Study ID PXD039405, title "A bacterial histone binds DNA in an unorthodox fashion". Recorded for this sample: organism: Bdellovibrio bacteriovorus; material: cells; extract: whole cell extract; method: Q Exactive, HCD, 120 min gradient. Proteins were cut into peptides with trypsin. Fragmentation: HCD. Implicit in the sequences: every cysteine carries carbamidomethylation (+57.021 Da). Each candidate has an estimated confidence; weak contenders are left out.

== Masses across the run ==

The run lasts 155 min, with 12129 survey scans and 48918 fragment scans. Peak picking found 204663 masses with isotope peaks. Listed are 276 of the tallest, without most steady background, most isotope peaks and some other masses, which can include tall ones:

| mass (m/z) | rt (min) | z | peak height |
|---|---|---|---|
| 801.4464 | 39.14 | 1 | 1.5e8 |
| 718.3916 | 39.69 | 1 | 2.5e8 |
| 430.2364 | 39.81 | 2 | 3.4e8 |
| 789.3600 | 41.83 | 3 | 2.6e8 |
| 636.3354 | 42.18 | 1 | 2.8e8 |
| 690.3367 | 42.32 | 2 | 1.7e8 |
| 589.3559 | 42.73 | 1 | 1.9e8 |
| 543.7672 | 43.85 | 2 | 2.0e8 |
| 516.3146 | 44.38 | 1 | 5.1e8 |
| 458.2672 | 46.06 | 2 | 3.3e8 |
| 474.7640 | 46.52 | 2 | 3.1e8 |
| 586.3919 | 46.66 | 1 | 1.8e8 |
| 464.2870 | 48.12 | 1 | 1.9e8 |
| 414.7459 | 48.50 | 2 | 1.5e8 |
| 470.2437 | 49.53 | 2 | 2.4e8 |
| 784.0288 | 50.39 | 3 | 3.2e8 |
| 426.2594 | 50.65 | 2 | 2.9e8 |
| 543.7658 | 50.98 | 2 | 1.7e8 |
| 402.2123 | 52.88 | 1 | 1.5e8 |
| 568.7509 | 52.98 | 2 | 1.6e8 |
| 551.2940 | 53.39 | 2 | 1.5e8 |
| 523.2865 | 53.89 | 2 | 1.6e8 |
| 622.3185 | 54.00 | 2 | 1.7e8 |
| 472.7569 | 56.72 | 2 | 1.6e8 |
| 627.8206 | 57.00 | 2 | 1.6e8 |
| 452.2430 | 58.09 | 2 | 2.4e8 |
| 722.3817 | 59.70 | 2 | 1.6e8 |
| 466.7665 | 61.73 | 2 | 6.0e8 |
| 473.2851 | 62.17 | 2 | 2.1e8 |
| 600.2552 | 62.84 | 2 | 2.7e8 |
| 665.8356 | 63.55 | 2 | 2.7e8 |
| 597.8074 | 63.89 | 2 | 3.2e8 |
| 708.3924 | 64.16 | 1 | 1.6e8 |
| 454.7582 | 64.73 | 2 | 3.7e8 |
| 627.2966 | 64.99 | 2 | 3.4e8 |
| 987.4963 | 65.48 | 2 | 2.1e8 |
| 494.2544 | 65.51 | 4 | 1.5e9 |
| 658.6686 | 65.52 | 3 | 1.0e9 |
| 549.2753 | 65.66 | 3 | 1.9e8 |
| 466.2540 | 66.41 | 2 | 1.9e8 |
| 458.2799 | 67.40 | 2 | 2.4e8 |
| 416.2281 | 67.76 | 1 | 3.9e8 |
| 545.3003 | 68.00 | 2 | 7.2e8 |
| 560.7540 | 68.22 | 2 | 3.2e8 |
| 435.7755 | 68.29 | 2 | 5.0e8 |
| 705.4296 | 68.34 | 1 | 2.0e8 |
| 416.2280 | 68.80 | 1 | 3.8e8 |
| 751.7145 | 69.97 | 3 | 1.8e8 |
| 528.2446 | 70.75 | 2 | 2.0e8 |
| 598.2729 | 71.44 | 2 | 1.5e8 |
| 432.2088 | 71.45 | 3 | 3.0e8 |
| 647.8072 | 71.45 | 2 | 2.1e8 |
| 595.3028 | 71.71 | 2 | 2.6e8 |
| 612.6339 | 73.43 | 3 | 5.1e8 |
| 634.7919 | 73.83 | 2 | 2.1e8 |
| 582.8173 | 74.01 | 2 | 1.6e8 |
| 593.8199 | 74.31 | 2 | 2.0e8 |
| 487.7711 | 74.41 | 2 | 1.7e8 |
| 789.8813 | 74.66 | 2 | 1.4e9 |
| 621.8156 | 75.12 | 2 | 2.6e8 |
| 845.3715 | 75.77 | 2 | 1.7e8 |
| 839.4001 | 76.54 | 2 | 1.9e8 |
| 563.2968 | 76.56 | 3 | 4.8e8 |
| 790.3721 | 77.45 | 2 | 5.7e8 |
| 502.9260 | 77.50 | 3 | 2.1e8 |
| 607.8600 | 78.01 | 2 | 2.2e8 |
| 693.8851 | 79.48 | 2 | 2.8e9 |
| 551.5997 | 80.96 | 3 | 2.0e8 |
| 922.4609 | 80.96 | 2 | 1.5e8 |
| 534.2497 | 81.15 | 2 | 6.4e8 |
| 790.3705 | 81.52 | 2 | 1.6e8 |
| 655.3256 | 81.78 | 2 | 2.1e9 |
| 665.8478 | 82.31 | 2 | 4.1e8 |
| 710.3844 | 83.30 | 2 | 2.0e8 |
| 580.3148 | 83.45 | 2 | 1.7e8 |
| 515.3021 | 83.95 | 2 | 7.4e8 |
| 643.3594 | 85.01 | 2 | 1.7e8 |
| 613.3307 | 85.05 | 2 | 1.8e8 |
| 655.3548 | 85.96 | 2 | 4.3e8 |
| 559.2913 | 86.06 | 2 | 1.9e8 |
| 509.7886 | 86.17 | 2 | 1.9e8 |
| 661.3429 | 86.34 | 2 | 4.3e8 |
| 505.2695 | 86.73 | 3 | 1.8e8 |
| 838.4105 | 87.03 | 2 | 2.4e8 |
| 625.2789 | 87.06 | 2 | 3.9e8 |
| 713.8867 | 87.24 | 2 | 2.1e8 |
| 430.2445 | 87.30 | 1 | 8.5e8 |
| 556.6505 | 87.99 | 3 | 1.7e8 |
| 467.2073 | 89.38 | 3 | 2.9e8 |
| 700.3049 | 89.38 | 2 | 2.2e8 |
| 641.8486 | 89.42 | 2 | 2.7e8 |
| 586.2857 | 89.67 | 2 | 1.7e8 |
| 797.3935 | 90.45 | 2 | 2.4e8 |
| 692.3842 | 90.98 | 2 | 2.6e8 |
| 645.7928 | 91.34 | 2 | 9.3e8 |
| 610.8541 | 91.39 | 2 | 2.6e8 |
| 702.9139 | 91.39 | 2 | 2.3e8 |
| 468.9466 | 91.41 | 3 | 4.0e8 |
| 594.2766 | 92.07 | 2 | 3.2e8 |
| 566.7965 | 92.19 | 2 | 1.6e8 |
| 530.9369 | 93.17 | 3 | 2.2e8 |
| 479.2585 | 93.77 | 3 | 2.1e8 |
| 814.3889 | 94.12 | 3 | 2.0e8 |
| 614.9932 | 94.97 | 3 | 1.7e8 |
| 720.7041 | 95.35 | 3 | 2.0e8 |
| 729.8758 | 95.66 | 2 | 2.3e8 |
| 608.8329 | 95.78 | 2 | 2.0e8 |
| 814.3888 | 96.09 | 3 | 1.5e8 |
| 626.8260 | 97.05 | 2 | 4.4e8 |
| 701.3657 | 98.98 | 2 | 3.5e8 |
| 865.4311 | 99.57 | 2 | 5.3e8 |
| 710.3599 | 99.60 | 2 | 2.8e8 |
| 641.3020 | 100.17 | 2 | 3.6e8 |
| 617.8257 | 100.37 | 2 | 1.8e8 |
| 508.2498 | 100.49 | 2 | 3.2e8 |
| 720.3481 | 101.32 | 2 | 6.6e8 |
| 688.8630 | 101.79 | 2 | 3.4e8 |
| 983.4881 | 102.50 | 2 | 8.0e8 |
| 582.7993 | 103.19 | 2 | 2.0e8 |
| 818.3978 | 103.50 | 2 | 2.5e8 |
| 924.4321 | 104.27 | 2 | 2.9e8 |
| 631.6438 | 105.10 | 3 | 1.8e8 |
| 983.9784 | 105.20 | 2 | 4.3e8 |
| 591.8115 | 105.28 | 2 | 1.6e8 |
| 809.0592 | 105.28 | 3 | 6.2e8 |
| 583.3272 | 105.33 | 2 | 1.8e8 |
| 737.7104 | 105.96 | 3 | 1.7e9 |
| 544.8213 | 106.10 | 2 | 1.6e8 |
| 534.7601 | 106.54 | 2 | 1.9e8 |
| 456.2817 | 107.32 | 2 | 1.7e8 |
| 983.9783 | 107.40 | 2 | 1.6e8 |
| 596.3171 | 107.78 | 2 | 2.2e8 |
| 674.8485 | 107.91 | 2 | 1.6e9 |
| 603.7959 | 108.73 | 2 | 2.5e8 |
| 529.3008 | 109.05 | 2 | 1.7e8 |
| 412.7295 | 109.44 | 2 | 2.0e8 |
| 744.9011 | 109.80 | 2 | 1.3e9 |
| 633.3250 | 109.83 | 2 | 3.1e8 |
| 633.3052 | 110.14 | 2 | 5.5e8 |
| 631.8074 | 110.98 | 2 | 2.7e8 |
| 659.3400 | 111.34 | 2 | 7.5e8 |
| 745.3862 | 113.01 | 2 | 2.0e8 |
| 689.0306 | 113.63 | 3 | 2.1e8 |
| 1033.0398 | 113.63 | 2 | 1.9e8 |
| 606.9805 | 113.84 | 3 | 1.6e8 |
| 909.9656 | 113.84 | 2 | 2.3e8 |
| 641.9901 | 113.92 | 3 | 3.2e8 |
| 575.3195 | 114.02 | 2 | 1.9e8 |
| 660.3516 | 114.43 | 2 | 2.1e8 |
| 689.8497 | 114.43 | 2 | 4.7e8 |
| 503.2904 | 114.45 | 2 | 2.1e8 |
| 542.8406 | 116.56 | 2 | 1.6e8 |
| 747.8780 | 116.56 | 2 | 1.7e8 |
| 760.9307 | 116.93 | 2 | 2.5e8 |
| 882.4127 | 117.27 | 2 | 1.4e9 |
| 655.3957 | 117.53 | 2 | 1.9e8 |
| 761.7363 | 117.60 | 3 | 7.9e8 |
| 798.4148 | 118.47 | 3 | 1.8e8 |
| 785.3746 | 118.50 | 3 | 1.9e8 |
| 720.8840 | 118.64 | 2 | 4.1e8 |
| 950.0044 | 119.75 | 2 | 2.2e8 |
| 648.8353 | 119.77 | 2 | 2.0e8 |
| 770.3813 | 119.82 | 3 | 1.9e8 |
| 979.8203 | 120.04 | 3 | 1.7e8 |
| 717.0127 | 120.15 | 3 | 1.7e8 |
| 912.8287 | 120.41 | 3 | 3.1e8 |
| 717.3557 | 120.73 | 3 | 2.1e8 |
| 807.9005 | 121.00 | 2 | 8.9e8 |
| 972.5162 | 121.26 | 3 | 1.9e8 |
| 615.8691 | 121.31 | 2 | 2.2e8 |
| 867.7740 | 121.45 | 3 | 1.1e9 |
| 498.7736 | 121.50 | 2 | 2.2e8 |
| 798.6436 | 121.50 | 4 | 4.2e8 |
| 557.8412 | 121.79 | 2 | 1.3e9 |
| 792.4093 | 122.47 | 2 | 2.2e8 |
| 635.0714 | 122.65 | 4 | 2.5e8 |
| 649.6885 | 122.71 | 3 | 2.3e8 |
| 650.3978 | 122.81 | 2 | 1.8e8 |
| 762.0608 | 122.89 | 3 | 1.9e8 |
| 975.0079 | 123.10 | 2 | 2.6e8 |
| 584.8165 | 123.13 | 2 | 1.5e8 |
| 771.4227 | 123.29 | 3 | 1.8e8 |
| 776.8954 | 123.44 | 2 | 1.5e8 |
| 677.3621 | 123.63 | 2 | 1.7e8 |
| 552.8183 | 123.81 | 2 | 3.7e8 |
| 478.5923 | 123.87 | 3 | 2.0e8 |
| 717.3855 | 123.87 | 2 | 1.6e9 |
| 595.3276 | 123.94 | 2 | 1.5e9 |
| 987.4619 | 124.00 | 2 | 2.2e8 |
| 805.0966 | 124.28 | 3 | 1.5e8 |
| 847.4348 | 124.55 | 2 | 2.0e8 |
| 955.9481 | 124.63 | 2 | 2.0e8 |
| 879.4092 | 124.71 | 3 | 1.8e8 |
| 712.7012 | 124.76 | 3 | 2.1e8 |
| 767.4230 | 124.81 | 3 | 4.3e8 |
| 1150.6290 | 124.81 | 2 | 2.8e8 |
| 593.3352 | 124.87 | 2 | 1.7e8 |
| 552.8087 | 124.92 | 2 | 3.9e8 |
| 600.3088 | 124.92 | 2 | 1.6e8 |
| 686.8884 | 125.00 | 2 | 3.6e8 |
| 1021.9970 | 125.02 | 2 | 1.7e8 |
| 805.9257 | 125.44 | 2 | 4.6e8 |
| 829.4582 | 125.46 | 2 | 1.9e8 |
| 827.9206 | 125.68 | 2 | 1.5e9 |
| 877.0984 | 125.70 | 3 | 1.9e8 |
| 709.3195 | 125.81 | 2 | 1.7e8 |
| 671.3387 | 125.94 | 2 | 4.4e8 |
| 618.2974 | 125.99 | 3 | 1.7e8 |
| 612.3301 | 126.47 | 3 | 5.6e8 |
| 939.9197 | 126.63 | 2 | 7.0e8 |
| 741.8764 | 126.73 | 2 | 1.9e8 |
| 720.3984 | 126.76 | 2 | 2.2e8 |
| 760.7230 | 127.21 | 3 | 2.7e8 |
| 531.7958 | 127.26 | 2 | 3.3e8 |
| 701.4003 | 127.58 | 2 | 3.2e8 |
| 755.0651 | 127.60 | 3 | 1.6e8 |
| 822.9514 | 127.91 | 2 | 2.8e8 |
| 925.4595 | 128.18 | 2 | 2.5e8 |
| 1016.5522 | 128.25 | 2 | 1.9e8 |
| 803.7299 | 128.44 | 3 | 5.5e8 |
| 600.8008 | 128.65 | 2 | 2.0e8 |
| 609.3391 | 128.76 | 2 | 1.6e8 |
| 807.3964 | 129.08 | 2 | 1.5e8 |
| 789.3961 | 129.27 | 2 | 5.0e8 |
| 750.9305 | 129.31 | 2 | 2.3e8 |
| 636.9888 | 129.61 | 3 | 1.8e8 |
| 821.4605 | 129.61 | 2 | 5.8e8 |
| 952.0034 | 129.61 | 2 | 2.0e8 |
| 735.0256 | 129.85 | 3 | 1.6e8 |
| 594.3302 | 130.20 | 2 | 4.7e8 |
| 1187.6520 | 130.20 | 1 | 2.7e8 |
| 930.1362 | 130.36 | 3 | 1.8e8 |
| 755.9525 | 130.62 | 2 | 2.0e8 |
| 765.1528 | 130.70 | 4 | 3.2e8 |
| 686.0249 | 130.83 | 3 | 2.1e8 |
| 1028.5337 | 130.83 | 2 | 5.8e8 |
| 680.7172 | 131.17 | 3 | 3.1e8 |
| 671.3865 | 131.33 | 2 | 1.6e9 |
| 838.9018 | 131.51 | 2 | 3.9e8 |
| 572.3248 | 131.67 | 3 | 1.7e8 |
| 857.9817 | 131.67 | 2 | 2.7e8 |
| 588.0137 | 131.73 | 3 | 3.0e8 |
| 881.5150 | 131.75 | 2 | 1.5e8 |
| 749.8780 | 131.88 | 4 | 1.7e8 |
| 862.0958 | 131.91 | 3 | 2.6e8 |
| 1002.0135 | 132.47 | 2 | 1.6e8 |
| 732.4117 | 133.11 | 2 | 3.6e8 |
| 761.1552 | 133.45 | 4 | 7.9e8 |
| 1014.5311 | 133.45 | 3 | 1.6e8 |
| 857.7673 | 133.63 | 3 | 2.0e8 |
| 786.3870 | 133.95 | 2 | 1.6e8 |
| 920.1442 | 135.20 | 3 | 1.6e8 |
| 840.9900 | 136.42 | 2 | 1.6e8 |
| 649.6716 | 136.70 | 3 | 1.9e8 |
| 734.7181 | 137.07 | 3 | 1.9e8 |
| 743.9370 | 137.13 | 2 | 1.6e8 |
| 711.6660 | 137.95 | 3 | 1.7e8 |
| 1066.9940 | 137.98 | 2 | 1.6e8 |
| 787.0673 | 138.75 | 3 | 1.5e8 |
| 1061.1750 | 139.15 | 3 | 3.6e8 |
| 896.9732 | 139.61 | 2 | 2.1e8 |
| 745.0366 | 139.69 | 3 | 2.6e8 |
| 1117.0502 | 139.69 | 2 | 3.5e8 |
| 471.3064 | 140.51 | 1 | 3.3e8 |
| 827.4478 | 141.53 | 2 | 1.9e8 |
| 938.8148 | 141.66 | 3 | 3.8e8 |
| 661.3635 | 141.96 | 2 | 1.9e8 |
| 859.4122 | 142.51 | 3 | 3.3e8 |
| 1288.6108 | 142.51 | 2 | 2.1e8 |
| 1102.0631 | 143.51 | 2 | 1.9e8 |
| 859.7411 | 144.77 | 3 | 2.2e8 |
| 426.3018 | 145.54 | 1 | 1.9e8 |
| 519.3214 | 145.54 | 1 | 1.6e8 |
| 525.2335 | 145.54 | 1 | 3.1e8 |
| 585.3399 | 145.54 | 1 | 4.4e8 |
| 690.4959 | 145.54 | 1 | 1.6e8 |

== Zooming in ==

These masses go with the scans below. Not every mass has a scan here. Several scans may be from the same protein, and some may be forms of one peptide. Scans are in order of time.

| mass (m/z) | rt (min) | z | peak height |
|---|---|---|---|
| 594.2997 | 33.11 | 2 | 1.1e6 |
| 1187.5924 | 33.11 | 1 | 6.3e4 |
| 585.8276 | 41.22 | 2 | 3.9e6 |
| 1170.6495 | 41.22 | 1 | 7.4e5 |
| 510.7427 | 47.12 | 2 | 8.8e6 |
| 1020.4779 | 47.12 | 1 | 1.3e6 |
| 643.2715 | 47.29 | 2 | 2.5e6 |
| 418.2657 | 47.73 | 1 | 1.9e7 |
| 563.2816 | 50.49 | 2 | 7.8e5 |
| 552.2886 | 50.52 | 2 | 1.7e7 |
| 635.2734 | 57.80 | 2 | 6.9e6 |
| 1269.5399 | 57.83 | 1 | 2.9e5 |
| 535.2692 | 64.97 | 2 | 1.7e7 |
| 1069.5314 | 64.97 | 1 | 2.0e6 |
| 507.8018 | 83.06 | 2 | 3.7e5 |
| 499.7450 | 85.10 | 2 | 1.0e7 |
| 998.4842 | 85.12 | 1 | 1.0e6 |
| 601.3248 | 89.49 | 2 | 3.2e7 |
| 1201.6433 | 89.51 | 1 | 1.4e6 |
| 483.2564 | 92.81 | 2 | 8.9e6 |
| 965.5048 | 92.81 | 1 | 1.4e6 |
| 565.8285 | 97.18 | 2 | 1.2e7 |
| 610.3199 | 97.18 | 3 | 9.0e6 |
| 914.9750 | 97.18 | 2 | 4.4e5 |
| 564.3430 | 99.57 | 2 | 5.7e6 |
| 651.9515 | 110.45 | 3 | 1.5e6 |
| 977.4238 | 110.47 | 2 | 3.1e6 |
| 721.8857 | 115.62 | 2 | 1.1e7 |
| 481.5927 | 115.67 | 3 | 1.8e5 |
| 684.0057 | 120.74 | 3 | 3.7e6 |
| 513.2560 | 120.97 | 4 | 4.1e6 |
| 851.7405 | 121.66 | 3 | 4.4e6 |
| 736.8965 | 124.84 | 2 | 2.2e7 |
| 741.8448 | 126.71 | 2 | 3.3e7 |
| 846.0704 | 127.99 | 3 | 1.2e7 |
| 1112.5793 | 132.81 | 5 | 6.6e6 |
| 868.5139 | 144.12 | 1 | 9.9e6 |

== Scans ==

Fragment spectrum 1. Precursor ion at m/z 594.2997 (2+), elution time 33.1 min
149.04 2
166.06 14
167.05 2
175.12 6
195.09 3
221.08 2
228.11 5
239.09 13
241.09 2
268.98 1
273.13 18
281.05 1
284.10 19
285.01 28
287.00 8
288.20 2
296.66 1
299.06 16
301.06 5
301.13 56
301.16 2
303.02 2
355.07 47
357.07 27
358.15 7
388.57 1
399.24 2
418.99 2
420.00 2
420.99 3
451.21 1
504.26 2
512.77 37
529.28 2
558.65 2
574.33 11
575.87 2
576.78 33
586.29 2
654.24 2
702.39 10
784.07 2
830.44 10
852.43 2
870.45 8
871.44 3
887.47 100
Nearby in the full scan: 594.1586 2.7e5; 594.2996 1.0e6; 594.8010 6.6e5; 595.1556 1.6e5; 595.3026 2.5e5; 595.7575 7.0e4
Matched peaks:
- 175.12: y1
- 195.09: int. HG
- 273.13: a2
- 288.20: y2
- 301.13: b2
- 358.15: b3
- 399.24: y3-NH3
- 504.26: y9-NH3 2+
- 512.77: y9 2+
- 574.33: y5
- 702.39: y6
- 830.44: y7
- 887.47: y8
Candidate sequences: {"YHGQQGTQIR": 0.99}

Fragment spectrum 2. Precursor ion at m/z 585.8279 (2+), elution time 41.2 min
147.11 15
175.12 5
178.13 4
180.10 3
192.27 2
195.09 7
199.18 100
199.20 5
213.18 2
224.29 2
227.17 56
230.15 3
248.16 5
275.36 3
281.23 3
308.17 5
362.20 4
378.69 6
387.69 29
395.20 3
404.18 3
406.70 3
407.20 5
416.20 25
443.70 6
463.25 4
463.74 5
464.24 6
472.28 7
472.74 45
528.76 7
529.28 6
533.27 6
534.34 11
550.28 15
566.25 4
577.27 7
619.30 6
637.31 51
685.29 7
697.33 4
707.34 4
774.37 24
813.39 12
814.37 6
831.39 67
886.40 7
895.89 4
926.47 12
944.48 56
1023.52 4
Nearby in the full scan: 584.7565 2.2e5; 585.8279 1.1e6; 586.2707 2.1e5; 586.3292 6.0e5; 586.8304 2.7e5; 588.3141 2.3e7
Matched peaks:
- 147.11: y1
- 195.09: int. GH
- 199.18: a2
- 227.17: b2
- 230.15: y2-H2O
- 248.16: y2
- 308.17: int. IGH
- 362.20: y3
- 378.69: y7-H2O 2+
- 387.69: y7 2+
- 395.20: int. IGHS
- 404.18: int. STNT
- 407.20: y8-H2O 2+
- 416.20: y8 2+
- 463.25: y4
- 463.74: y9-H2O 2+
- 464.24: y9-H2O 2+ iso1
- 472.74: y9 2+
- 529.28: y10 2+
- 534.34: b5
- 550.28: y5
- 619.30: y6-H2O
- 637.31: y6
- 774.37: y7
- 813.39: y8-H2O
- 814.37: y8-NH3
- 831.39: y8
- 926.47: y9-H2O
- 944.48: y9
Candidate sequences: {"LIIGHSSTNTK": 0.99}

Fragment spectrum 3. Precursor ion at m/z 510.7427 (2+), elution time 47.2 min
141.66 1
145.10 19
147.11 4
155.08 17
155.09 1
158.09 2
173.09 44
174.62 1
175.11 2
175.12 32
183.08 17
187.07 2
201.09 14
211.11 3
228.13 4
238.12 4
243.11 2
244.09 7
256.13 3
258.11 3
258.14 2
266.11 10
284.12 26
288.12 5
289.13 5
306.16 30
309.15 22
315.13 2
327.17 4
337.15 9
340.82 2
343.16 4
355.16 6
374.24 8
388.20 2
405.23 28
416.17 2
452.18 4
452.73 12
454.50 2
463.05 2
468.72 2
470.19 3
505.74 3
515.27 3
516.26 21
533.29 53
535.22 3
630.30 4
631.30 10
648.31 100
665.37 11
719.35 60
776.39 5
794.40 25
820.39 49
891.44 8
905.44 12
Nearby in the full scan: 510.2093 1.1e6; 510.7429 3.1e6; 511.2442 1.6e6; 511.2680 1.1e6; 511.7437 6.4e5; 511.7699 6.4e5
Matched peaks:
- 158.09: y1-NH3
- 173.09: a2
- 175.12: y1
- 183.08: b2-H2O
- 187.07: int. AD
- 201.09: b2
- 228.13: int. QV
- 244.09: int. DQ
- 284.12: b3-H2O
- 288.12: int. TAD
- 289.13: y2-NH3
- 306.16: y2
- 315.13: int. ADQ
- 343.16: int. DQV
- 355.16: b4-H2O
- 388.20: y3-NH3
- 405.23: y3
- 416.17: int. TADQ
- 470.19: b5-H2O
- 515.27: y4-H2O
- 516.26: y4-NH3
- 533.29: y4
- 630.30: y5-H2O
- 648.31: y5
- 719.35: y6
- 820.39: y7
- 891.44: y8
Candidate sequences: {"EATADQVMR": 0.99}

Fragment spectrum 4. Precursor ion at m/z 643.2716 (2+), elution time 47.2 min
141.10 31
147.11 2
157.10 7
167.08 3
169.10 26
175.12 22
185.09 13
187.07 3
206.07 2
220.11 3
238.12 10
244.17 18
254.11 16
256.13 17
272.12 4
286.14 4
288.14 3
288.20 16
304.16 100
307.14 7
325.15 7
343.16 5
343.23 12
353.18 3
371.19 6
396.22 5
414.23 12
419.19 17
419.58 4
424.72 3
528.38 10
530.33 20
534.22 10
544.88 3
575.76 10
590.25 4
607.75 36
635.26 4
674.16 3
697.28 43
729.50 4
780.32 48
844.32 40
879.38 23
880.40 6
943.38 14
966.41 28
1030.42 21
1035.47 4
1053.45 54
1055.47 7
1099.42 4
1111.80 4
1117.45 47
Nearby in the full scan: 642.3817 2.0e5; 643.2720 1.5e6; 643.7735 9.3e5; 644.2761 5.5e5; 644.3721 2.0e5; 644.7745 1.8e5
Matched peaks:
- 141.10: a2
- 157.10: int. PS-CO
- 167.08: int. PS-H2O
- 169.10: b2
- 175.12: y1
- 185.09: int. PS
- 238.12: b3-H2O
- 254.11: int. PSS-H2O
- 256.13: b3
- 272.12: int. PSS
- 304.16: y2
- 325.15: b4-H2O
- 343.16: b4
- 371.19: int. PSSV
- 419.19: y3
- 534.22: y4
- 575.76: y10-CH4SO 2+
- 607.75: y10 2+
- 697.28: y5
- 780.32: y6-CH4SO
- 844.32: y6
- 943.38: y7
- 966.41: y8-CH4SO
- 1030.42: y8
- 1053.45: y9-CH4SO
- 1117.45: y9
Candidate sequences: {"APSSVM[Oxidation]YDDER": 0.99}

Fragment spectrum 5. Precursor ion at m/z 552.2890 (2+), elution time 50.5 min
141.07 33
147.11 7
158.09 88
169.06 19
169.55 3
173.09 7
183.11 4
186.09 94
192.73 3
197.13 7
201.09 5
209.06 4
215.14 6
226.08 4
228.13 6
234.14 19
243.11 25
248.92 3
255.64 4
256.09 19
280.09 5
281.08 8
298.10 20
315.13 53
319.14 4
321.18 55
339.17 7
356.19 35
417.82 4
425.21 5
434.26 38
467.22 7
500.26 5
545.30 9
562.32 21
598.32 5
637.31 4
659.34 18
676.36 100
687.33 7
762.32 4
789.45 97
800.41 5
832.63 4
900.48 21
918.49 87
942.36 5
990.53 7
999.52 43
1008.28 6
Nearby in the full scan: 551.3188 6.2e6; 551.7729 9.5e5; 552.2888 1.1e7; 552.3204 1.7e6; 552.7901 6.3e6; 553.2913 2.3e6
Matched peaks:
- 147.11: y1
- 158.09: a2
- 169.06: b2-NH3
- 173.09: int. AE-CO
- 186.09: b2
- 201.09: int. AE
- 228.13: int. IN
- 234.14: y2
- 243.11: int. NQ
- 298.10: b3-NH3
- 315.13: b3
- 321.18: y3
- 356.19: int. INQ
- 434.26: y4
- 545.30: y5-NH3
- 562.32: y5
- 659.34: y6-NH3
- 676.36: y6
- 789.45: y7
- 900.48: y8-H2O
- 918.49: y8
Candidate sequences: {"NAEINQLSSK": 0.99}

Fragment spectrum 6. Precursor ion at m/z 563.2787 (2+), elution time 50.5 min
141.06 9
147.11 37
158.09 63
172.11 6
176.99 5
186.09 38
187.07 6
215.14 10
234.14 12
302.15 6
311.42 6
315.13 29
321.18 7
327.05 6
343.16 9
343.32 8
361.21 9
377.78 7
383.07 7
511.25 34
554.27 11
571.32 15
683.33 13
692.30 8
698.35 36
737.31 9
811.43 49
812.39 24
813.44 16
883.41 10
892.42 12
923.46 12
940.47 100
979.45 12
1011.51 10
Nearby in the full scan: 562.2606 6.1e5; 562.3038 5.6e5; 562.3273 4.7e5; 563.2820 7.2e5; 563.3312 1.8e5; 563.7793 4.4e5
Matched peaks: none
Candidate sequences: unknown

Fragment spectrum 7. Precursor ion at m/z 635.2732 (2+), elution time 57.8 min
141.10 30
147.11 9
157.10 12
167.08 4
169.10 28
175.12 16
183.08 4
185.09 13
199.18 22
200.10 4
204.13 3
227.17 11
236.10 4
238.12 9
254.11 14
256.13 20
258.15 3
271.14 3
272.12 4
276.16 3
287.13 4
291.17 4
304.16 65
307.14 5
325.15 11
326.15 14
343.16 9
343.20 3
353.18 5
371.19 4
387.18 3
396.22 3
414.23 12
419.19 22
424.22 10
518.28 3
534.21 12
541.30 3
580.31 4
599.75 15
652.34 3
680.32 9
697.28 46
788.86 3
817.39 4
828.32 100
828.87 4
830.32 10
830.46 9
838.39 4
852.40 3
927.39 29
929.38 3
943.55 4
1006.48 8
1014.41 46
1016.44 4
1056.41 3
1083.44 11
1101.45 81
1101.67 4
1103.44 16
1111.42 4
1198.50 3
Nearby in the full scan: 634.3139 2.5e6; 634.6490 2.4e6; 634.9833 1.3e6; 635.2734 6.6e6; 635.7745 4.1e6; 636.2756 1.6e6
Against scan 4, this peptide measures about 16.00 Da lighter. Recurring here: that scan's b2, b3, b4, y1, y2, y3, y4 and y5. Shifted by that mass, divided by the ion's charge: scan 4's y6 to 828.32, y7 to 927.39, y8 to 1014.41, y9 to 1101.45, y10 2+ to 599.75.
Matched peaks:
- 141.10: a2
- 157.10: int. PS-CO
- 167.08: int. PS-H2O
- 169.10: b2
- 175.12: y1
- 185.09: int. PS
- 238.12: b3-H2O
- 254.11: int. PSS-H2O
- 256.13: b3
- 272.12: int. PSS
- 287.13: y2-NH3
- 304.16: y2
- 325.15: b4-H2O
- 343.16: b4
- 371.19: int. PSSV
- 419.19: y3
- 424.22: b5-H2O
- 534.21: y4
- 599.75: y10 2+
- 697.28: y5
- 828.32: y6
- 927.39: y7
- 1014.41: y8
- 1083.44: y9-H2O
- 1101.45: y9
- 1198.50: y10
Candidate sequences: {"APSSVMYDDER": 0.99}
Likely interfering peptide: TSHINVVLEEK (2+, m/z 634.85): y1 147.11, y2 276.16, b3 326.15, y4 518.28, b6 652.34, y7 830.46, y8 943.55

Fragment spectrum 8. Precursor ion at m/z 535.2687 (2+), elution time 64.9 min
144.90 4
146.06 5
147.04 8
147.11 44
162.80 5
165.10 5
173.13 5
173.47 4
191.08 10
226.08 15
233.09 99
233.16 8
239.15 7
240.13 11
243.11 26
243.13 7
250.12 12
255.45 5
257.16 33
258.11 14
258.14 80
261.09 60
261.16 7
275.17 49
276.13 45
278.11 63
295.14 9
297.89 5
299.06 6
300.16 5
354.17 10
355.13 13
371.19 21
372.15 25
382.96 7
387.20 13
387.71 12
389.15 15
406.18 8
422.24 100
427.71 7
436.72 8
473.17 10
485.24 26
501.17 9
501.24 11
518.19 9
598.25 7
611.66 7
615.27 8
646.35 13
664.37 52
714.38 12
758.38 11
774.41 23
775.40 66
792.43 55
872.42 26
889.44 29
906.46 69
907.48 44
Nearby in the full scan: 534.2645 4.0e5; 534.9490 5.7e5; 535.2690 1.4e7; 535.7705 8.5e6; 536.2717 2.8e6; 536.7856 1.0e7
Matched peaks:
- 147.11: y1
- 233.16: int. LF-CO
- 243.11: int. NQ
- 243.13: int. EL
- 250.12: a2
- 257.16: y2-H2O
- 258.11: int. QE
- 258.14: y2-NH3
- 261.09: b2-NH3
- 261.16: int. LF
- 275.17: y2
- 276.13: int. FQ
- 278.11: b2
- 371.19: int. QEL
- 372.15: int. NQE
- 387.71: y6-H2O 2+
- 389.15: b3-NH3
- 406.18: b3
- 422.24: y3
- 485.24: int. NQEL
- 518.19: b4-NH3
- 646.35: y5-H2O
- 664.37: y5
- 774.41: y6-H2O
- 775.40: y6-NH3
- 792.43: y6
- 889.44: y7-NH3
- 906.46: y7
Candidate sequences: {"YNQELFQK": 0.99}

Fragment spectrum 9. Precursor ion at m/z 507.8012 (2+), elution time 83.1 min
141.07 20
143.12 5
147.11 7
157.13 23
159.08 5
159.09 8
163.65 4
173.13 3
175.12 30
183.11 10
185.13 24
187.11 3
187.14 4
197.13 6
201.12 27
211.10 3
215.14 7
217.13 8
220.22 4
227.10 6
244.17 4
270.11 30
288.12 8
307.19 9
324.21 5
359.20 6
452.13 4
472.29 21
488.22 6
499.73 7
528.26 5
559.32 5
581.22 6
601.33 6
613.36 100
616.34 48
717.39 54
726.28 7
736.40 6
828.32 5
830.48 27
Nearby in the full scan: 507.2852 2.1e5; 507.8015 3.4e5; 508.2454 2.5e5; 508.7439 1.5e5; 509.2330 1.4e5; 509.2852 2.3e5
Matched peaks:
- 141.07: int. TG-H2O
- 157.13: a2
- 159.08: int. TG
- 173.13: int. LS-CO
- 175.12: y1
- 183.11: int. LS-H2O
- 185.13: b2
- 187.14: int. LT-CO
- 197.13: int. LT-H2O
- 201.12: int. LS
- 215.14: int. LT
- 472.29: y4
- 559.32: y5
- 616.34: y6
- 717.39: y7
- 830.48: y8
Candidate sequences: {"LALTGSPLSR": 0.99}

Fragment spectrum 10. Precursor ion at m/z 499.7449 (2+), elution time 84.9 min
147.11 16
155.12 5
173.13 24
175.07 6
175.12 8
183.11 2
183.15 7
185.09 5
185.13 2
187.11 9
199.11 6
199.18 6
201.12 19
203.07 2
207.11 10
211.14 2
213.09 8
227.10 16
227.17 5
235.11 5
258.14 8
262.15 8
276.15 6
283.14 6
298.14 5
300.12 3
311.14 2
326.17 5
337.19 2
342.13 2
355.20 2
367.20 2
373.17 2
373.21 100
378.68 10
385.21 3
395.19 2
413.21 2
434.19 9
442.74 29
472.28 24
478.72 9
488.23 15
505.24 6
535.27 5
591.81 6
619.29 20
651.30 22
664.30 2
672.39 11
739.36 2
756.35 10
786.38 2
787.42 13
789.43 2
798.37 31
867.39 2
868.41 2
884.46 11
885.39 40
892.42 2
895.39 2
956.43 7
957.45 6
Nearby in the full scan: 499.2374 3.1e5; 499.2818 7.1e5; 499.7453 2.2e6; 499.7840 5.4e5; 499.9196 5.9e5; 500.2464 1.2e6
Matched peaks:
- 147.11: y1
- 173.13: a2
- 183.11: b2-H2O
- 185.09: int. DP-CO
- 199.11: int. PE-CO
- 201.12: b2
- 207.11: int. SF-CO
- 213.09: int. DP
- 227.10: int. PE
- 235.11: int. SF
- 258.14: y2-H2O
- 276.15: y2
- 283.14: int. FY-CO
- 311.14: int. FY
- 342.13: int. DPE
- 355.20: y3-H2O
- 373.21: y3
- 434.19: y7-H2O 2+
- 488.23: y4
- 651.30: y5
- 798.37: y6
- 867.39: y7-H2O
- 885.39: y7
Candidate sequences: {"LSFYDPEK": 0.99}

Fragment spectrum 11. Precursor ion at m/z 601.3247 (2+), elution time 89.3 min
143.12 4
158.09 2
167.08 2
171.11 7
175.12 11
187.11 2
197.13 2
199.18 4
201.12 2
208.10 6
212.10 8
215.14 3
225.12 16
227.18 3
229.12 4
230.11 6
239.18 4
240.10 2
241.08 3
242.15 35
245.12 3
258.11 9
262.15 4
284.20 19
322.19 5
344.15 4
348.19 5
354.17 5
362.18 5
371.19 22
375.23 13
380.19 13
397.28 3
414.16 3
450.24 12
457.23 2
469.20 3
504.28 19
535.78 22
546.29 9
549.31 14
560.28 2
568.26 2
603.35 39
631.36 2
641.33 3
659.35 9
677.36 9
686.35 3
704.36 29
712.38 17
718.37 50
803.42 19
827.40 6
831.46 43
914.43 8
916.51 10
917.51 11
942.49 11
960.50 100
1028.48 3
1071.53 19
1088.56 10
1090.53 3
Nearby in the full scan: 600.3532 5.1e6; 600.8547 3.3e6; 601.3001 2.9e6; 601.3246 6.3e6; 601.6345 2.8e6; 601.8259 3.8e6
Matched peaks:
- 158.09: y1-NH3
- 175.12: y1
- 201.12: int. LS
- 225.12: b2-NH3
- 229.12: int. ID
- 230.11: int. QE-CO
- 240.10: int. QE-H2O
- 242.15: b2
- 245.12: y2-NH3
- 258.11: int. QE
- 262.15: y2
- 344.15: int. DVE
- 354.17: b3-NH3
- 371.19: b3
- 375.23: y3
- 457.23: int. EIDV
- 504.28: y4
- 535.78: y9-H2O 2+
- 603.35: y5
- 718.37: y6
- 831.46: y7
- 942.49: y8-H2O
- 960.50: y8
- 1071.53: y9-NH3
- 1088.56: y9
Candidate sequences: {"IQEIDVELSR": 0.99}
Likely interfering peptide: ELHPTVPNSDYVQFR (3+, m/z 601.30): y2 322.19, b3 380.19, y3 450.24, y4 549.31, b6 677.36, y5 712.38, y7 914.43, y8 1028.48

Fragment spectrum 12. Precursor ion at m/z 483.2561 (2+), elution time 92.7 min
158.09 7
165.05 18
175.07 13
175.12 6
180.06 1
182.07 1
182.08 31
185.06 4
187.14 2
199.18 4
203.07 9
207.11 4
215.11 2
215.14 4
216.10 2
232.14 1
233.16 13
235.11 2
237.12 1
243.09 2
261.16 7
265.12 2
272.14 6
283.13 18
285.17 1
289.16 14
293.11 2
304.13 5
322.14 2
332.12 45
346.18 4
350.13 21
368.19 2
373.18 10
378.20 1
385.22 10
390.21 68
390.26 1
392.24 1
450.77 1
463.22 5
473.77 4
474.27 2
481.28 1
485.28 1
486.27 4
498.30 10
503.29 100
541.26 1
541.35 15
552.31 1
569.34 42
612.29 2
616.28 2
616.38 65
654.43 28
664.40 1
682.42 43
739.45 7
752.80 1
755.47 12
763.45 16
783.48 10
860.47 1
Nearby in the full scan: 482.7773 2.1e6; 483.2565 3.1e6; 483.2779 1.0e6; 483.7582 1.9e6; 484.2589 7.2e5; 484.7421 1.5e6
Matched peaks:
- 158.09: y1-NH3
- 175.07: a2
- 175.12: y1
- 185.06: b2-H2O
- 187.14: int. IT-CO
- 203.07: b2
- 207.11: int. SF-CO
- 215.11: y2-NH3
- 215.14: int. IT
- 216.10: int. TGG
- 232.14: y2
- 233.16: int. FL-CO
- 235.11: int. SF
- 261.16: int. FL
- 272.14: y3-NH3
- 289.16: y3
- 322.14: a3
- 332.12: b3-H2O
- 350.13: b3
- 373.18: y4-NH3
- 390.21: y4
- 463.22: b4
- 485.28: y5-H2O
- 486.27: y5-NH3
- 503.29: y5
- 616.38: y6
- 763.45: y7
Candidate sequences: {"DSFLITGGR": 0.99}

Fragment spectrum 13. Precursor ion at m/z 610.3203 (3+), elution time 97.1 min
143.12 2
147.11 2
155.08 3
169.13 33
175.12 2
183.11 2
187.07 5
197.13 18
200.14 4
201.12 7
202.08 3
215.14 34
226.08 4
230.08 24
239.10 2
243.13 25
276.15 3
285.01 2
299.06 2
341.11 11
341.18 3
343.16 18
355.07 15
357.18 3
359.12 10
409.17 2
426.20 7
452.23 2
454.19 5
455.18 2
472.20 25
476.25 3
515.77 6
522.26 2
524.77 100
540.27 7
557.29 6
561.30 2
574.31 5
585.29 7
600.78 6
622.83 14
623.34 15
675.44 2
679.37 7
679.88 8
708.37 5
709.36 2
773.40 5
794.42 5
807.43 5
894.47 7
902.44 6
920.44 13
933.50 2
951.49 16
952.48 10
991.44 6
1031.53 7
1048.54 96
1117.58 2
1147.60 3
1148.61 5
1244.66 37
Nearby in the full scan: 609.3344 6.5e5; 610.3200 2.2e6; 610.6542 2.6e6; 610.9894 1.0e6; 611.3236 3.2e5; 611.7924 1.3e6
Matched peaks:
- 147.11: y1
- 155.08: int. PG
- 169.13: int. PV-CO
- 197.13: int. PV
- 202.08: int. ND-CO
- 215.14: a2
- 230.08: int. ND
- 243.13: b2
- 276.15: y2
- 341.11: int. END-H2O
- 341.18: int. VPGS
- 343.16: int. NDI
- 357.18: b3
- 359.12: int. END
- 454.19: b4-H2O
- 455.18: b4-NH3
- 472.20: b4
- 476.25: y8 2+
- 515.77: y9-H2O 2+
- 524.77: y9 2+
- 557.29: a5
- 561.30: y4
- 574.31: y10 2+
- 585.29: b5
- 622.83: y11 2+
- 623.34: y11 2+ iso1
- 679.37: y12 2+
- 679.88: y12 2+ iso1
- 708.37: y5
- 807.43: y6
- 894.47: y7
- 951.49: y8
- 1031.53: y9-NH3
- 1048.54: y9
- 1147.60: y10
- 1244.66: y11
Candidate sequences: {"LENDIPVPGSVFREEK": 0.99}

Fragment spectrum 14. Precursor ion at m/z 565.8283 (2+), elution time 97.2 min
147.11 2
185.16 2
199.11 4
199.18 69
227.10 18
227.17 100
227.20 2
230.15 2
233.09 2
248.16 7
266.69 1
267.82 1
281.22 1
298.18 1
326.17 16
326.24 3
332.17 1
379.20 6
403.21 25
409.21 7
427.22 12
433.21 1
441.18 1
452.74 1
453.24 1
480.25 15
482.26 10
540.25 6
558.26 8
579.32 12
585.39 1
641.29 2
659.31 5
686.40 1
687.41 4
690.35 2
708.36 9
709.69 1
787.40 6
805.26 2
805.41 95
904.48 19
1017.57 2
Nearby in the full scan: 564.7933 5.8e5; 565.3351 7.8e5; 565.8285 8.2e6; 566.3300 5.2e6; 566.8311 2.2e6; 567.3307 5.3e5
Matched peaks:
- 147.11: y1
- 199.11: int. PE-CO
- 199.18: a2
- 227.10: int. PE
- 227.17: b2
- 230.15: y2-H2O
- 233.09: int. TM
- 248.16: y2
- 326.17: int. VPE
- 326.24: b3
- 379.20: y3
- 403.21: y7 2+
- 427.22: int. PEVT
- 433.21: int. VTMT
- 452.74: y8 2+
- 480.25: y4
- 558.26: int. PEVTM
- 579.32: y5
- 659.31: int. PEVTMT
- 690.35: y6-H2O
- 708.36: y6
- 787.40: y7-H2O
- 805.41: y7
- 904.48: y8
- 1017.57: y9
Candidate sequences: {"ILVPEVTMTK": 0.99}

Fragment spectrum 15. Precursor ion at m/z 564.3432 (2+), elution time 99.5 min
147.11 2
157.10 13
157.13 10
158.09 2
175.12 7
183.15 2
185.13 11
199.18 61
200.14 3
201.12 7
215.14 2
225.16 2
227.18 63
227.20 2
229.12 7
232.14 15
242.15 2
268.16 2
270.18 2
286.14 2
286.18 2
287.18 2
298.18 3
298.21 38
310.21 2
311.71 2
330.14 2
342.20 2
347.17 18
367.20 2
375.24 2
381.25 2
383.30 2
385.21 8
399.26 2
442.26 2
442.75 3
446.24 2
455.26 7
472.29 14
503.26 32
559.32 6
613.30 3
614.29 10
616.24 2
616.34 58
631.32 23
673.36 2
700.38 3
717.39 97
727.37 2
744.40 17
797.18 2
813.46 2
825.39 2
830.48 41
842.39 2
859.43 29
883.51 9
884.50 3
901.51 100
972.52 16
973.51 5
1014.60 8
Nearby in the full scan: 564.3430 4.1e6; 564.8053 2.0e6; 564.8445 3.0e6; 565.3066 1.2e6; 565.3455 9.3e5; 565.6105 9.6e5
Compared with scan 9, the neutral mass is about 113.08 Da heavier. Shared peaks include that scan's y1, y4, y5, y6, y7 and y8. Shifted by that mass: scan 9's b2 to 298.21 (b3 here).
Matched peaks:
- 157.13: int. LA-CO
- 158.09: y1-NH3
- 175.12: y1
- 185.13: int. LA
- 199.18: a2
- 201.12: int. LS
- 215.14: int. LT
- 227.18: b2
- 268.16: int. ALT-H2O
- 286.18: int. ALT
- 298.18: int. SPL
- 298.21: b3
- 375.24: y3
- 385.21: int. SPLS
- 442.26: y9-H2O 2+
- 455.26: y4-NH3
- 472.29: y4
- 559.32: y5
- 616.34: y6
- 717.39: y7
- 830.48: y8
- 883.51: y9-H2O
- 901.51: y9
- 1014.60: y10
Candidate sequences: {"ILALTGSPLSR": 0.99}

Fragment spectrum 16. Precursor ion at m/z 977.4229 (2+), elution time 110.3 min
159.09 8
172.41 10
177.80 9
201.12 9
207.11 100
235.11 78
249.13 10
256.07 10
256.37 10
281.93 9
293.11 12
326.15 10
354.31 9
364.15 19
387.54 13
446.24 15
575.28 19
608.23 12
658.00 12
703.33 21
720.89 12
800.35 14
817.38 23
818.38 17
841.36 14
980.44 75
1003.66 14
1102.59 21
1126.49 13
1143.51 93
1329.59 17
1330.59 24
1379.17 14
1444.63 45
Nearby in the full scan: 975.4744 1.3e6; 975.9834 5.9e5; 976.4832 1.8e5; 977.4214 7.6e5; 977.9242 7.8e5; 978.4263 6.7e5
Matched peaks:
- 159.09: immonium W
- 207.11: a2
- 235.11: b2
- 293.11: int. YE
- 364.15: b3
- 446.24: y4
- 575.28: y5
- 608.23: b5-NH3
- 703.33: y6
- 800.35: y7-NH3
- 817.38: y7
- 980.44: y8
- 1126.49: y9-NH3
- 1143.51: y9
- 1329.59: y10
- 1330.59: y10 iso1
Candidate sequences: {"AYEFNWYYNQENGQK": 0.99}

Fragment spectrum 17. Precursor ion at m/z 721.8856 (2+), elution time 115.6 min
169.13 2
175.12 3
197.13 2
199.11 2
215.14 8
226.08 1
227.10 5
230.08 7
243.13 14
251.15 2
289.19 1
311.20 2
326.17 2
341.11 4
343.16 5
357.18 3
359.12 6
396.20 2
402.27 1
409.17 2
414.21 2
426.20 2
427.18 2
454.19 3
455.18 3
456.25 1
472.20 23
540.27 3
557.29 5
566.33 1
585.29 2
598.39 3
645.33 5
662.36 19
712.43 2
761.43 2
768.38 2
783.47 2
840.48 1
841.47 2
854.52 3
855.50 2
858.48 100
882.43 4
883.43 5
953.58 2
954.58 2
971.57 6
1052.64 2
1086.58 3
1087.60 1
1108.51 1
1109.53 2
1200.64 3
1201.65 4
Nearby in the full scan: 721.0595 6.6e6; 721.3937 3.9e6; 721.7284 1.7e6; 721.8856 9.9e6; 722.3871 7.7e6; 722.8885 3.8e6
Against scan 13, the neutral mass is about 386.18 Da lighter. The peaks in common include scan 13's b2, b3, b4 and b5. Shifted by that mass: that scan's y4 to 175.12 (y1 here), y9 to 662.36 (y6 here), y10 to 761.43 (y7 here), y11 to 858.48 (y8 here).
Matched peaks:
- 169.13: int. PV-CO
- 175.12: y1
- 197.13: int. PV
- 215.14: a2
- 230.08: int. ND
- 243.13: b2
- 326.17: int. DIP
- 341.11: int. END-H2O
- 343.16: int. NDI
- 357.18: b3
- 359.12: int. END
- 454.19: b4-H2O
- 455.18: b4-NH3
- 472.20: b4
- 557.29: a5
- 585.29: b5
- 645.33: y6-NH3
- 662.36: y6
- 761.43: y7
- 840.48: y8-H2O
- 858.48: y8
- 971.57: y9
- 1200.64: y11
- 1201.65: y11 iso1
Candidate sequences: {"LENDIPVPGSVFR": 0.99}
Likely interfering peptide: HLYPWANPEVVAANPVIAAK (3+, m/z 720.73): b2 251.15, y3 289.19, y4 402.27, b3 414.21, y6 598.39, y7 712.43, b6 768.38, y8 783.47, b7 882.43, y10 953.58

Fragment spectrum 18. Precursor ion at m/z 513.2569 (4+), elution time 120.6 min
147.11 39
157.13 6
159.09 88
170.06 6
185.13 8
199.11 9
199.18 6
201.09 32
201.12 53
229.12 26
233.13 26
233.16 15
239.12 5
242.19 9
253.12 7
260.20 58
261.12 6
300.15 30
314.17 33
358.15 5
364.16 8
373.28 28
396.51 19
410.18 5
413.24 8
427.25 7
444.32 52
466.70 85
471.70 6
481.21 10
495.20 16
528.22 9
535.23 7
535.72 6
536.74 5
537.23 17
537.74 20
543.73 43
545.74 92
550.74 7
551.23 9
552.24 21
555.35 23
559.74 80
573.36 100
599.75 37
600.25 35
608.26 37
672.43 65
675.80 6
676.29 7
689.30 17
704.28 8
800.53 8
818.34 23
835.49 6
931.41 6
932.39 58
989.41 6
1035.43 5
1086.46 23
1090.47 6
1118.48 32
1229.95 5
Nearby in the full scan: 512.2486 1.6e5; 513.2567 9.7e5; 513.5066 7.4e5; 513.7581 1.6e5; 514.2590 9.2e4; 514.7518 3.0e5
Matched peaks:
- 147.11: y1
- 157.13: int. AL-CO
- 159.09: immonium W
- 185.13: int. AL
- 201.09: int. EA
- 201.12: a2
- 229.12: b2
- 233.13: int. PY-CO
- 242.19: y2-H2O
- 260.20: y2
- 261.12: int. PY
- 300.15: int. VEA
- 314.17: int. EAL
- 373.28: y3
- 413.24: int. VEAL
- 427.25: int. EALL
- 444.32: y4
- 466.70: b8 2+
- 481.21: b4
- 550.74: b9-H2O 2+
- 551.23: b9-NH3 2+
- 552.24: b5
- 555.35: y5-H2O
- 559.74: b9 2+
- 573.36: y5
- 599.75: b10-NH3 2+
- 608.26: b10 2+
- 672.43: y6
- 689.30: b6
- 818.34: b7
- 835.49: y7
- 932.39: b8
Candidate sequences: {"DLDHAHENWPYVEALLK": 0.99}

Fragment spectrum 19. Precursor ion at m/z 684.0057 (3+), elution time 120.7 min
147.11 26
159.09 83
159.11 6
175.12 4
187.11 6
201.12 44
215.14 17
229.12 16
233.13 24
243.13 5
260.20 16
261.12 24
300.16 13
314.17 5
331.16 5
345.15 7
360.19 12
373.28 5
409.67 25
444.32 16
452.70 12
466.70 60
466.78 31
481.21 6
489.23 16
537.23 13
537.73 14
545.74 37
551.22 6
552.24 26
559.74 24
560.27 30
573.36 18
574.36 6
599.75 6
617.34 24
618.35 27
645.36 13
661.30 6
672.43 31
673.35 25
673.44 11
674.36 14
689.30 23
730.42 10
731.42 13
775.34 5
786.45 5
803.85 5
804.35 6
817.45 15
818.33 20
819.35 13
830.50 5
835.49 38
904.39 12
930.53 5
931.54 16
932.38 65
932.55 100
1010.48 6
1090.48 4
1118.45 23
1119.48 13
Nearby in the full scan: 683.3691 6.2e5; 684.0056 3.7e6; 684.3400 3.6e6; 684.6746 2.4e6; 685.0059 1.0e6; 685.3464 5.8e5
The same neutral mass as scan 18, at another charge and at about the same time. Recurring here: scan 18's b9 2+, y1, y2, y3, y4, y5, y6 and y7.
Matched peaks:
- 147.11: y1
- 159.09: immonium W
- 201.12: a2
- 229.12: b2
- 233.13: int. PY-CO
- 260.20: y2
- 261.12: int. PY
- 300.16: int. VEA
- 314.17: int. EAL
- 345.15: b6 2+
- 360.19: int. PYV
- 373.28: y3
- 409.67: b7 2+
- 444.32: y4
- 466.70: b8 2+
- 466.78: y8 2+
- 481.21: b4
- 489.23: int. PYVE
- 551.22: b9-NH3 2+
- 552.24: b5
- 559.74: b9 2+
- 560.27: int. PYVEA
- 573.36: y5
- 599.75: b10-NH3 2+
- 661.30: a6
- 672.43: y6
- 689.30: b6
- 803.85: b13 2+
- 804.35: b13 2+ iso1
- 818.33: b7
- 835.49: y7
- 904.39: a8
- 932.38: b8
- 932.55: y8
- 1118.45: b9
Candidate sequences: {"DLDHAHENWPYVEALLK": 0.99}

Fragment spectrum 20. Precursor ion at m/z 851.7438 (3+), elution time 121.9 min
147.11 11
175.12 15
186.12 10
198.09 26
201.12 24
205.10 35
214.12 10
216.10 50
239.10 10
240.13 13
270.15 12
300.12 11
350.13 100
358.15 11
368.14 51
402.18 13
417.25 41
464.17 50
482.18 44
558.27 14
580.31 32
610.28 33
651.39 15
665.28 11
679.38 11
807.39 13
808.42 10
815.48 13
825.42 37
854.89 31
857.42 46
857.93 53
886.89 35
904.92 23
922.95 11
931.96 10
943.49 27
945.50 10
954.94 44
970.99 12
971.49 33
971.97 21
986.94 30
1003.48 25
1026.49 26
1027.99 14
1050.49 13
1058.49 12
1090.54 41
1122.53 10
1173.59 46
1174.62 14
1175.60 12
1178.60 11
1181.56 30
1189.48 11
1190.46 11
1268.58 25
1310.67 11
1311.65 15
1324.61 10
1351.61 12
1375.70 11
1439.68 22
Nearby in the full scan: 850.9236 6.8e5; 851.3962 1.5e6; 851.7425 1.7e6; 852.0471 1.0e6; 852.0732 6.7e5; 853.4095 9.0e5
Matched peaks:
- 175.12: y1
- 205.10: b2
- 402.18: b4-H2O
- 610.28: y9-H2O 2+
- 651.39: y5
- 825.42: y13-CH4SO 2+
- 857.42: y13 2+
- 857.93: y13 2+ iso1
- 886.89: b15 2+
- 943.49: y7
- 1058.49: y17-NH3 2+
- 1090.54: y8
- 1122.53: y18-NH3 2+
- 1173.59: y9-CH4SO
Candidate sequences: {"FGSQQGSFPIEHM[Oxidation]FYETYVLR at M+1": 0.75}

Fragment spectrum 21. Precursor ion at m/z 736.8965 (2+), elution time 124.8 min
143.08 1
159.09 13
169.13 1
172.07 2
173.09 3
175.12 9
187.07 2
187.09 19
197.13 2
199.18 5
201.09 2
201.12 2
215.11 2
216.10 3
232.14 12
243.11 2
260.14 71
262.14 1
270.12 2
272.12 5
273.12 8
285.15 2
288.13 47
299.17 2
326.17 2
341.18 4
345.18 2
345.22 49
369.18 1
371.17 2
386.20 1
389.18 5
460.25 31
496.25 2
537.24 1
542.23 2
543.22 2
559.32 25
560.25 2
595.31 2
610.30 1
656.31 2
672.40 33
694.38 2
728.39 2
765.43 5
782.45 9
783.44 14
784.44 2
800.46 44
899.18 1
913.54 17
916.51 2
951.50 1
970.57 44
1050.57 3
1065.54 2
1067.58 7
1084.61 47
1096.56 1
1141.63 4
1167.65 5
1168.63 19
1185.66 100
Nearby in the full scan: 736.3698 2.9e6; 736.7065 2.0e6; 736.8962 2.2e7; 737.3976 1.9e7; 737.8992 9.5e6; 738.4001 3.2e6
Matched peaks:
- 159.09: immonium W
- 172.07: int. NG
- 175.12: y1
- 215.11: y2-NH3
- 216.10: int. TN
- 232.14: y2
- 260.14: a2
- 270.12: b2-H2O
- 273.12: int. TNG
- 285.15: int. NGL
- 288.13: b2
- 299.17: int. GLQ
- 345.22: y3
- 371.17: b3-H2O
- 386.20: int. TNGL
- 389.18: b3
- 460.25: y4
- 542.23: b5-H2O
- 543.22: b5-NH3
- 559.32: y5
- 560.25: b5
- 672.40: y6
- 728.39: parent-NH3 2+
- 782.45: y7-H2O
- 800.46: y7
- 913.54: y8
- 970.57: y9
- 1067.58: y10-NH3
- 1084.61: y10
- 1167.65: y11-H2O
- 1168.63: y11-NH3
- 1185.66: y11
Candidate sequences: {"TWTNGLQLVDLGR": 0.99}

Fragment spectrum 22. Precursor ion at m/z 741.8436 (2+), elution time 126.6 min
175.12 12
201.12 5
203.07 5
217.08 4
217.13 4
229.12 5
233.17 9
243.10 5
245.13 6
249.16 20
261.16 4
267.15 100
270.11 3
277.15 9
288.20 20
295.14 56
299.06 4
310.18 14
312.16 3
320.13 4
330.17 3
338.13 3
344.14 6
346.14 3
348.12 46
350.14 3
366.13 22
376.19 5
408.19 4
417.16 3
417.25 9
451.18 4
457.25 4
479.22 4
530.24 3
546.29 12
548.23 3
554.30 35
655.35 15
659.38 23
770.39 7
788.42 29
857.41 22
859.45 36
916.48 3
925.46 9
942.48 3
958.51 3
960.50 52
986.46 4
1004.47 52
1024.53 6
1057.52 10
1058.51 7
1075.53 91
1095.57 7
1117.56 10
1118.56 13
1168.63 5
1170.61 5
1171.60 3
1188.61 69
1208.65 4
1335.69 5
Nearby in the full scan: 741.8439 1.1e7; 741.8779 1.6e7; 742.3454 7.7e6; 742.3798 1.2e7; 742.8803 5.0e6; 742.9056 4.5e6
Matched peaks:
- 203.07: b2
- 310.18: y2
- 338.13: a3
- 348.12: b3-H2O
- 350.14: int. FSD
- 366.13: b3
- 408.19: int. PFY
- 451.18: int. FSDT
- 457.25: y3
- 479.22: b4
- 554.30: y4
- 655.35: y5
- 857.41: y7
- 986.46: y8-H2O
- 1004.47: y8
- 1117.56: y9
- 1118.56: y9 iso1
Candidate sequences: {"DSYIFSDTPFYK": 0.99}
Likely interfering peptide: FFIDTAEIEEIR (2+, m/z 741.88): y1 175.12, y2 288.20, b2 295.14, y3 417.25, y4 546.29, y5 659.38, y6 788.42, y7 859.45, y8 960.50, y9 1075.53, y10 1188.61, y11 1335.69

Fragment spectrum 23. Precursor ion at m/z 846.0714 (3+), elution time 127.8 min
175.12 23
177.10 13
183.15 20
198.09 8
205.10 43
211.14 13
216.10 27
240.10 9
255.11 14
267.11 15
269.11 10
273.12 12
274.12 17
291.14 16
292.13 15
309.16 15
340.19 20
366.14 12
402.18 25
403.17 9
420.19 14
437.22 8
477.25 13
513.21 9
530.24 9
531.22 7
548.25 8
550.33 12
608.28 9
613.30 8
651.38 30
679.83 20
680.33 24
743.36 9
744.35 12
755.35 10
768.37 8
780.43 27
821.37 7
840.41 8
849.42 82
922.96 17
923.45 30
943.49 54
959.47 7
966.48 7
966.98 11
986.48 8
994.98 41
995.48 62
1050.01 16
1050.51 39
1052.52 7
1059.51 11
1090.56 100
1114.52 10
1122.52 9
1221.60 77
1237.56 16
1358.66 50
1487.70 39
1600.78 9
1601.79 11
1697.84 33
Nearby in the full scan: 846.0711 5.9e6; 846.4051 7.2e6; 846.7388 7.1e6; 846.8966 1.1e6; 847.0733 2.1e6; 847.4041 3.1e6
Matched peaks:
- 175.12: y1
- 177.10: a2
- 183.15: int. PI-CO
- 198.09: int. SQ-H2O
- 205.10: b2
- 211.14: int. PI
- 216.10: int. SQ
- 255.11: int. GSQ-H2O
- 267.11: int. EH
- 269.11: int. HM
- 273.12: int. GSQ
- 274.12: b3-H2O
- 292.13: b3
- 340.19: int. PIE
- 402.18: b4-H2O
- 420.19: b4
- 477.25: int. PIEH
- 530.24: b5-H2O
- 531.22: b5-NH3
- 548.25: b5
- 550.33: y4
- 651.38: y5
- 679.83: y10 2+
- 680.33: y10 2+ iso1
- 744.35: y11 2+
- 755.35: int. PIEHMF
- 780.43: y6
- 849.42: y13 2+
- 922.96: y14 2+
- 923.45: y14 2+ iso1
- 943.49: y7
- 966.48: y15 2+
- 966.98: y15 2+ iso1
- 986.48: y16-NH3 2+
- 994.98: y16 2+
- 995.48: y16 2+ iso1
- 1050.01: y17-H2O 2+
- 1050.51: y17-NH3 2+
- 1090.56: y8
- 1114.52: y18-NH3 2+
- 1221.60: y9
- 1358.66: y10
- 1487.70: y11
- 1600.78: y12
- 1601.79: y12 iso1
- 1697.84: y13
Candidate sequences: {"FGSQQGSFPIEHMFYETYVLR": 0.99}

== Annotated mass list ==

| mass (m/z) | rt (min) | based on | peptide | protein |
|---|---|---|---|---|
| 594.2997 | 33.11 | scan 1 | YHGQQGTQIR | PLD phosphodiesterase domain-containing protein (Q6MNJ6) |
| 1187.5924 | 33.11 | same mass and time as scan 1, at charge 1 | YHGQQGTQIR | PLD phosphodiesterase domain-containing protein (Q6MNJ6) |
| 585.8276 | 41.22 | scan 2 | LIIGHSSTNTK | PLD phosphodiesterase domain-containing protein (Q6MNJ6) |
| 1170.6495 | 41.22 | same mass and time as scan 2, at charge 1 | LIIGHSSTNTK | PLD phosphodiesterase domain-containing protein (Q6MNJ6) |
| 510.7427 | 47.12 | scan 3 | EATADQVMR | PLD phosphodiesterase domain-containing protein (Q6MNJ6) |
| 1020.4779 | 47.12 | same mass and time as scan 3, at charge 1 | EATADQVMR | PLD phosphodiesterase domain-containing protein (Q6MNJ6) |
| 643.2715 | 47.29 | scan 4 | APSSVM[Oxidation]YDDER | PLD phosphodiesterase domain-containing protein (Q6MNJ6) |
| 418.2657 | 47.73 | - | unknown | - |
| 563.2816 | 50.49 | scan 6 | unknown | - |
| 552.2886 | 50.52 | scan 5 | NAEINQLSSK | PLD phosphodiesterase domain-containing protein (Q6MNJ6) |
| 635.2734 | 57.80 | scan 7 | APSSVMYDDER | PLD phosphodiesterase domain-containing protein (Q6MNJ6) |
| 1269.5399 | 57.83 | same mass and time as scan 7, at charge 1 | APSSVMYDDER | PLD phosphodiesterase domain-containing protein (Q6MNJ6) |
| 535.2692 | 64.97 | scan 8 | YNQELFQK | PLD phosphodiesterase domain-containing protein (Q6MNJ6) |
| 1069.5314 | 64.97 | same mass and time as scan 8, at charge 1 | YNQELFQK | PLD phosphodiesterase domain-containing protein (Q6MNJ6) |
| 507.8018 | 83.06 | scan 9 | LALTGSPLSR | PLD phosphodiesterase domain-containing protein (Q6MNJ6) |
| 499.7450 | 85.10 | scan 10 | LSFYDPEK | PLD phosphodiesterase domain-containing protein (Q6MNJ6) |
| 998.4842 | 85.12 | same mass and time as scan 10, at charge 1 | LSFYDPEK | PLD phosphodiesterase domain-containing protein (Q6MNJ6) |
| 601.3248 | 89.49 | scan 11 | IQEIDVELSR | PLD phosphodiesterase domain-containing protein (Q6MNJ6) |
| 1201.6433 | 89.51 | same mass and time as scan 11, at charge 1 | IQEIDVELSR | PLD phosphodiesterase domain-containing protein (Q6MNJ6) |
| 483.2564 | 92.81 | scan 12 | DSFLITGGR | PLD phosphodiesterase domain-containing protein (Q6MNJ6) |
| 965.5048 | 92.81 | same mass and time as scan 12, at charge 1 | DSFLITGGR | PLD phosphodiesterase domain-containing protein (Q6MNJ6) |
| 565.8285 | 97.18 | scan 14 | ILVPEVTMTK | PLD phosphodiesterase domain-containing protein (Q6MNJ6) |
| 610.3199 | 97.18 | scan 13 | LENDIPVPGSVFREEK | PLD phosphodiesterase domain-containing protein (Q6MNJ6) |
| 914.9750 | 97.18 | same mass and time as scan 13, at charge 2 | LENDIPVPGSVFREEK | PLD phosphodiesterase domain-containing protein (Q6MNJ6) |
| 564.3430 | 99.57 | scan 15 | ILALTGSPLSR | PLD phosphodiesterase domain-containing protein (Q6MNJ6) |
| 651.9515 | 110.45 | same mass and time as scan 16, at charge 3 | AYEFNWYYNQENGQK | PLD phosphodiesterase domain-containing protein (Q6MNJ6) |
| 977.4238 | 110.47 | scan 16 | AYEFNWYYNQENGQK | PLD phosphodiesterase domain-containing protein (Q6MNJ6) |
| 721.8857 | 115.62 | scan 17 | LENDIPVPGSVFR | PLD phosphodiesterase domain-containing protein (Q6MNJ6) |
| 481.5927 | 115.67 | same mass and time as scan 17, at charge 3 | LENDIPVPGSVFR | PLD phosphodiesterase domain-containing protein (Q6MNJ6) |
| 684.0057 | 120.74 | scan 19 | DLDHAHENWPYVEALLK | PLD phosphodiesterase domain-containing protein (Q6MNJ6) |
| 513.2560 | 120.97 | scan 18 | DLDHAHENWPYVEALLK | PLD phosphodiesterase domain-containing protein (Q6MNJ6) |
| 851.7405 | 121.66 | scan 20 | FGSQQGSFPIEHM[Oxidation]FYETYVLR at M+1 (uncertain) | PLD phosphodiesterase domain-containing protein (Q6MNJ6), if the peptide is right |
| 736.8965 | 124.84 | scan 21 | TWTNGLQLVDLGR | PLD phosphodiesterase domain-containing protein (Q6MNJ6) |
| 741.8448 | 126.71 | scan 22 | DSYIFSDTPFYK | PLD phosphodiesterase domain-containing protein (Q6MNJ6) |
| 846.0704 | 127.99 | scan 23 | FGSQQGSFPIEHMFYETYVLR | PLD phosphodiesterase domain-containing protein (Q6MNJ6) |
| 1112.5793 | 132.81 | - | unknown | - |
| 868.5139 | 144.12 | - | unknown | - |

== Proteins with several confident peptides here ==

- Scans 1, 2, 3, 4, 5, 7, 8, 9, 10, 11, 12, 13, 14, 15, 16, 17, 18, 19, 21, 22 and 23: 19 peptides of PLD phosphodiesterase domain-containing protein (Bd1257, Q6MNJ6). These scans cover residues 24-34, 38-47, 55-62, 72-88, 91-100, 138-174, 208-222, 236-243, 246-258, 319-329, 374-393, 438-457, 461-472 and 533-541 of its 730 residues. Scan 20 may belong here too.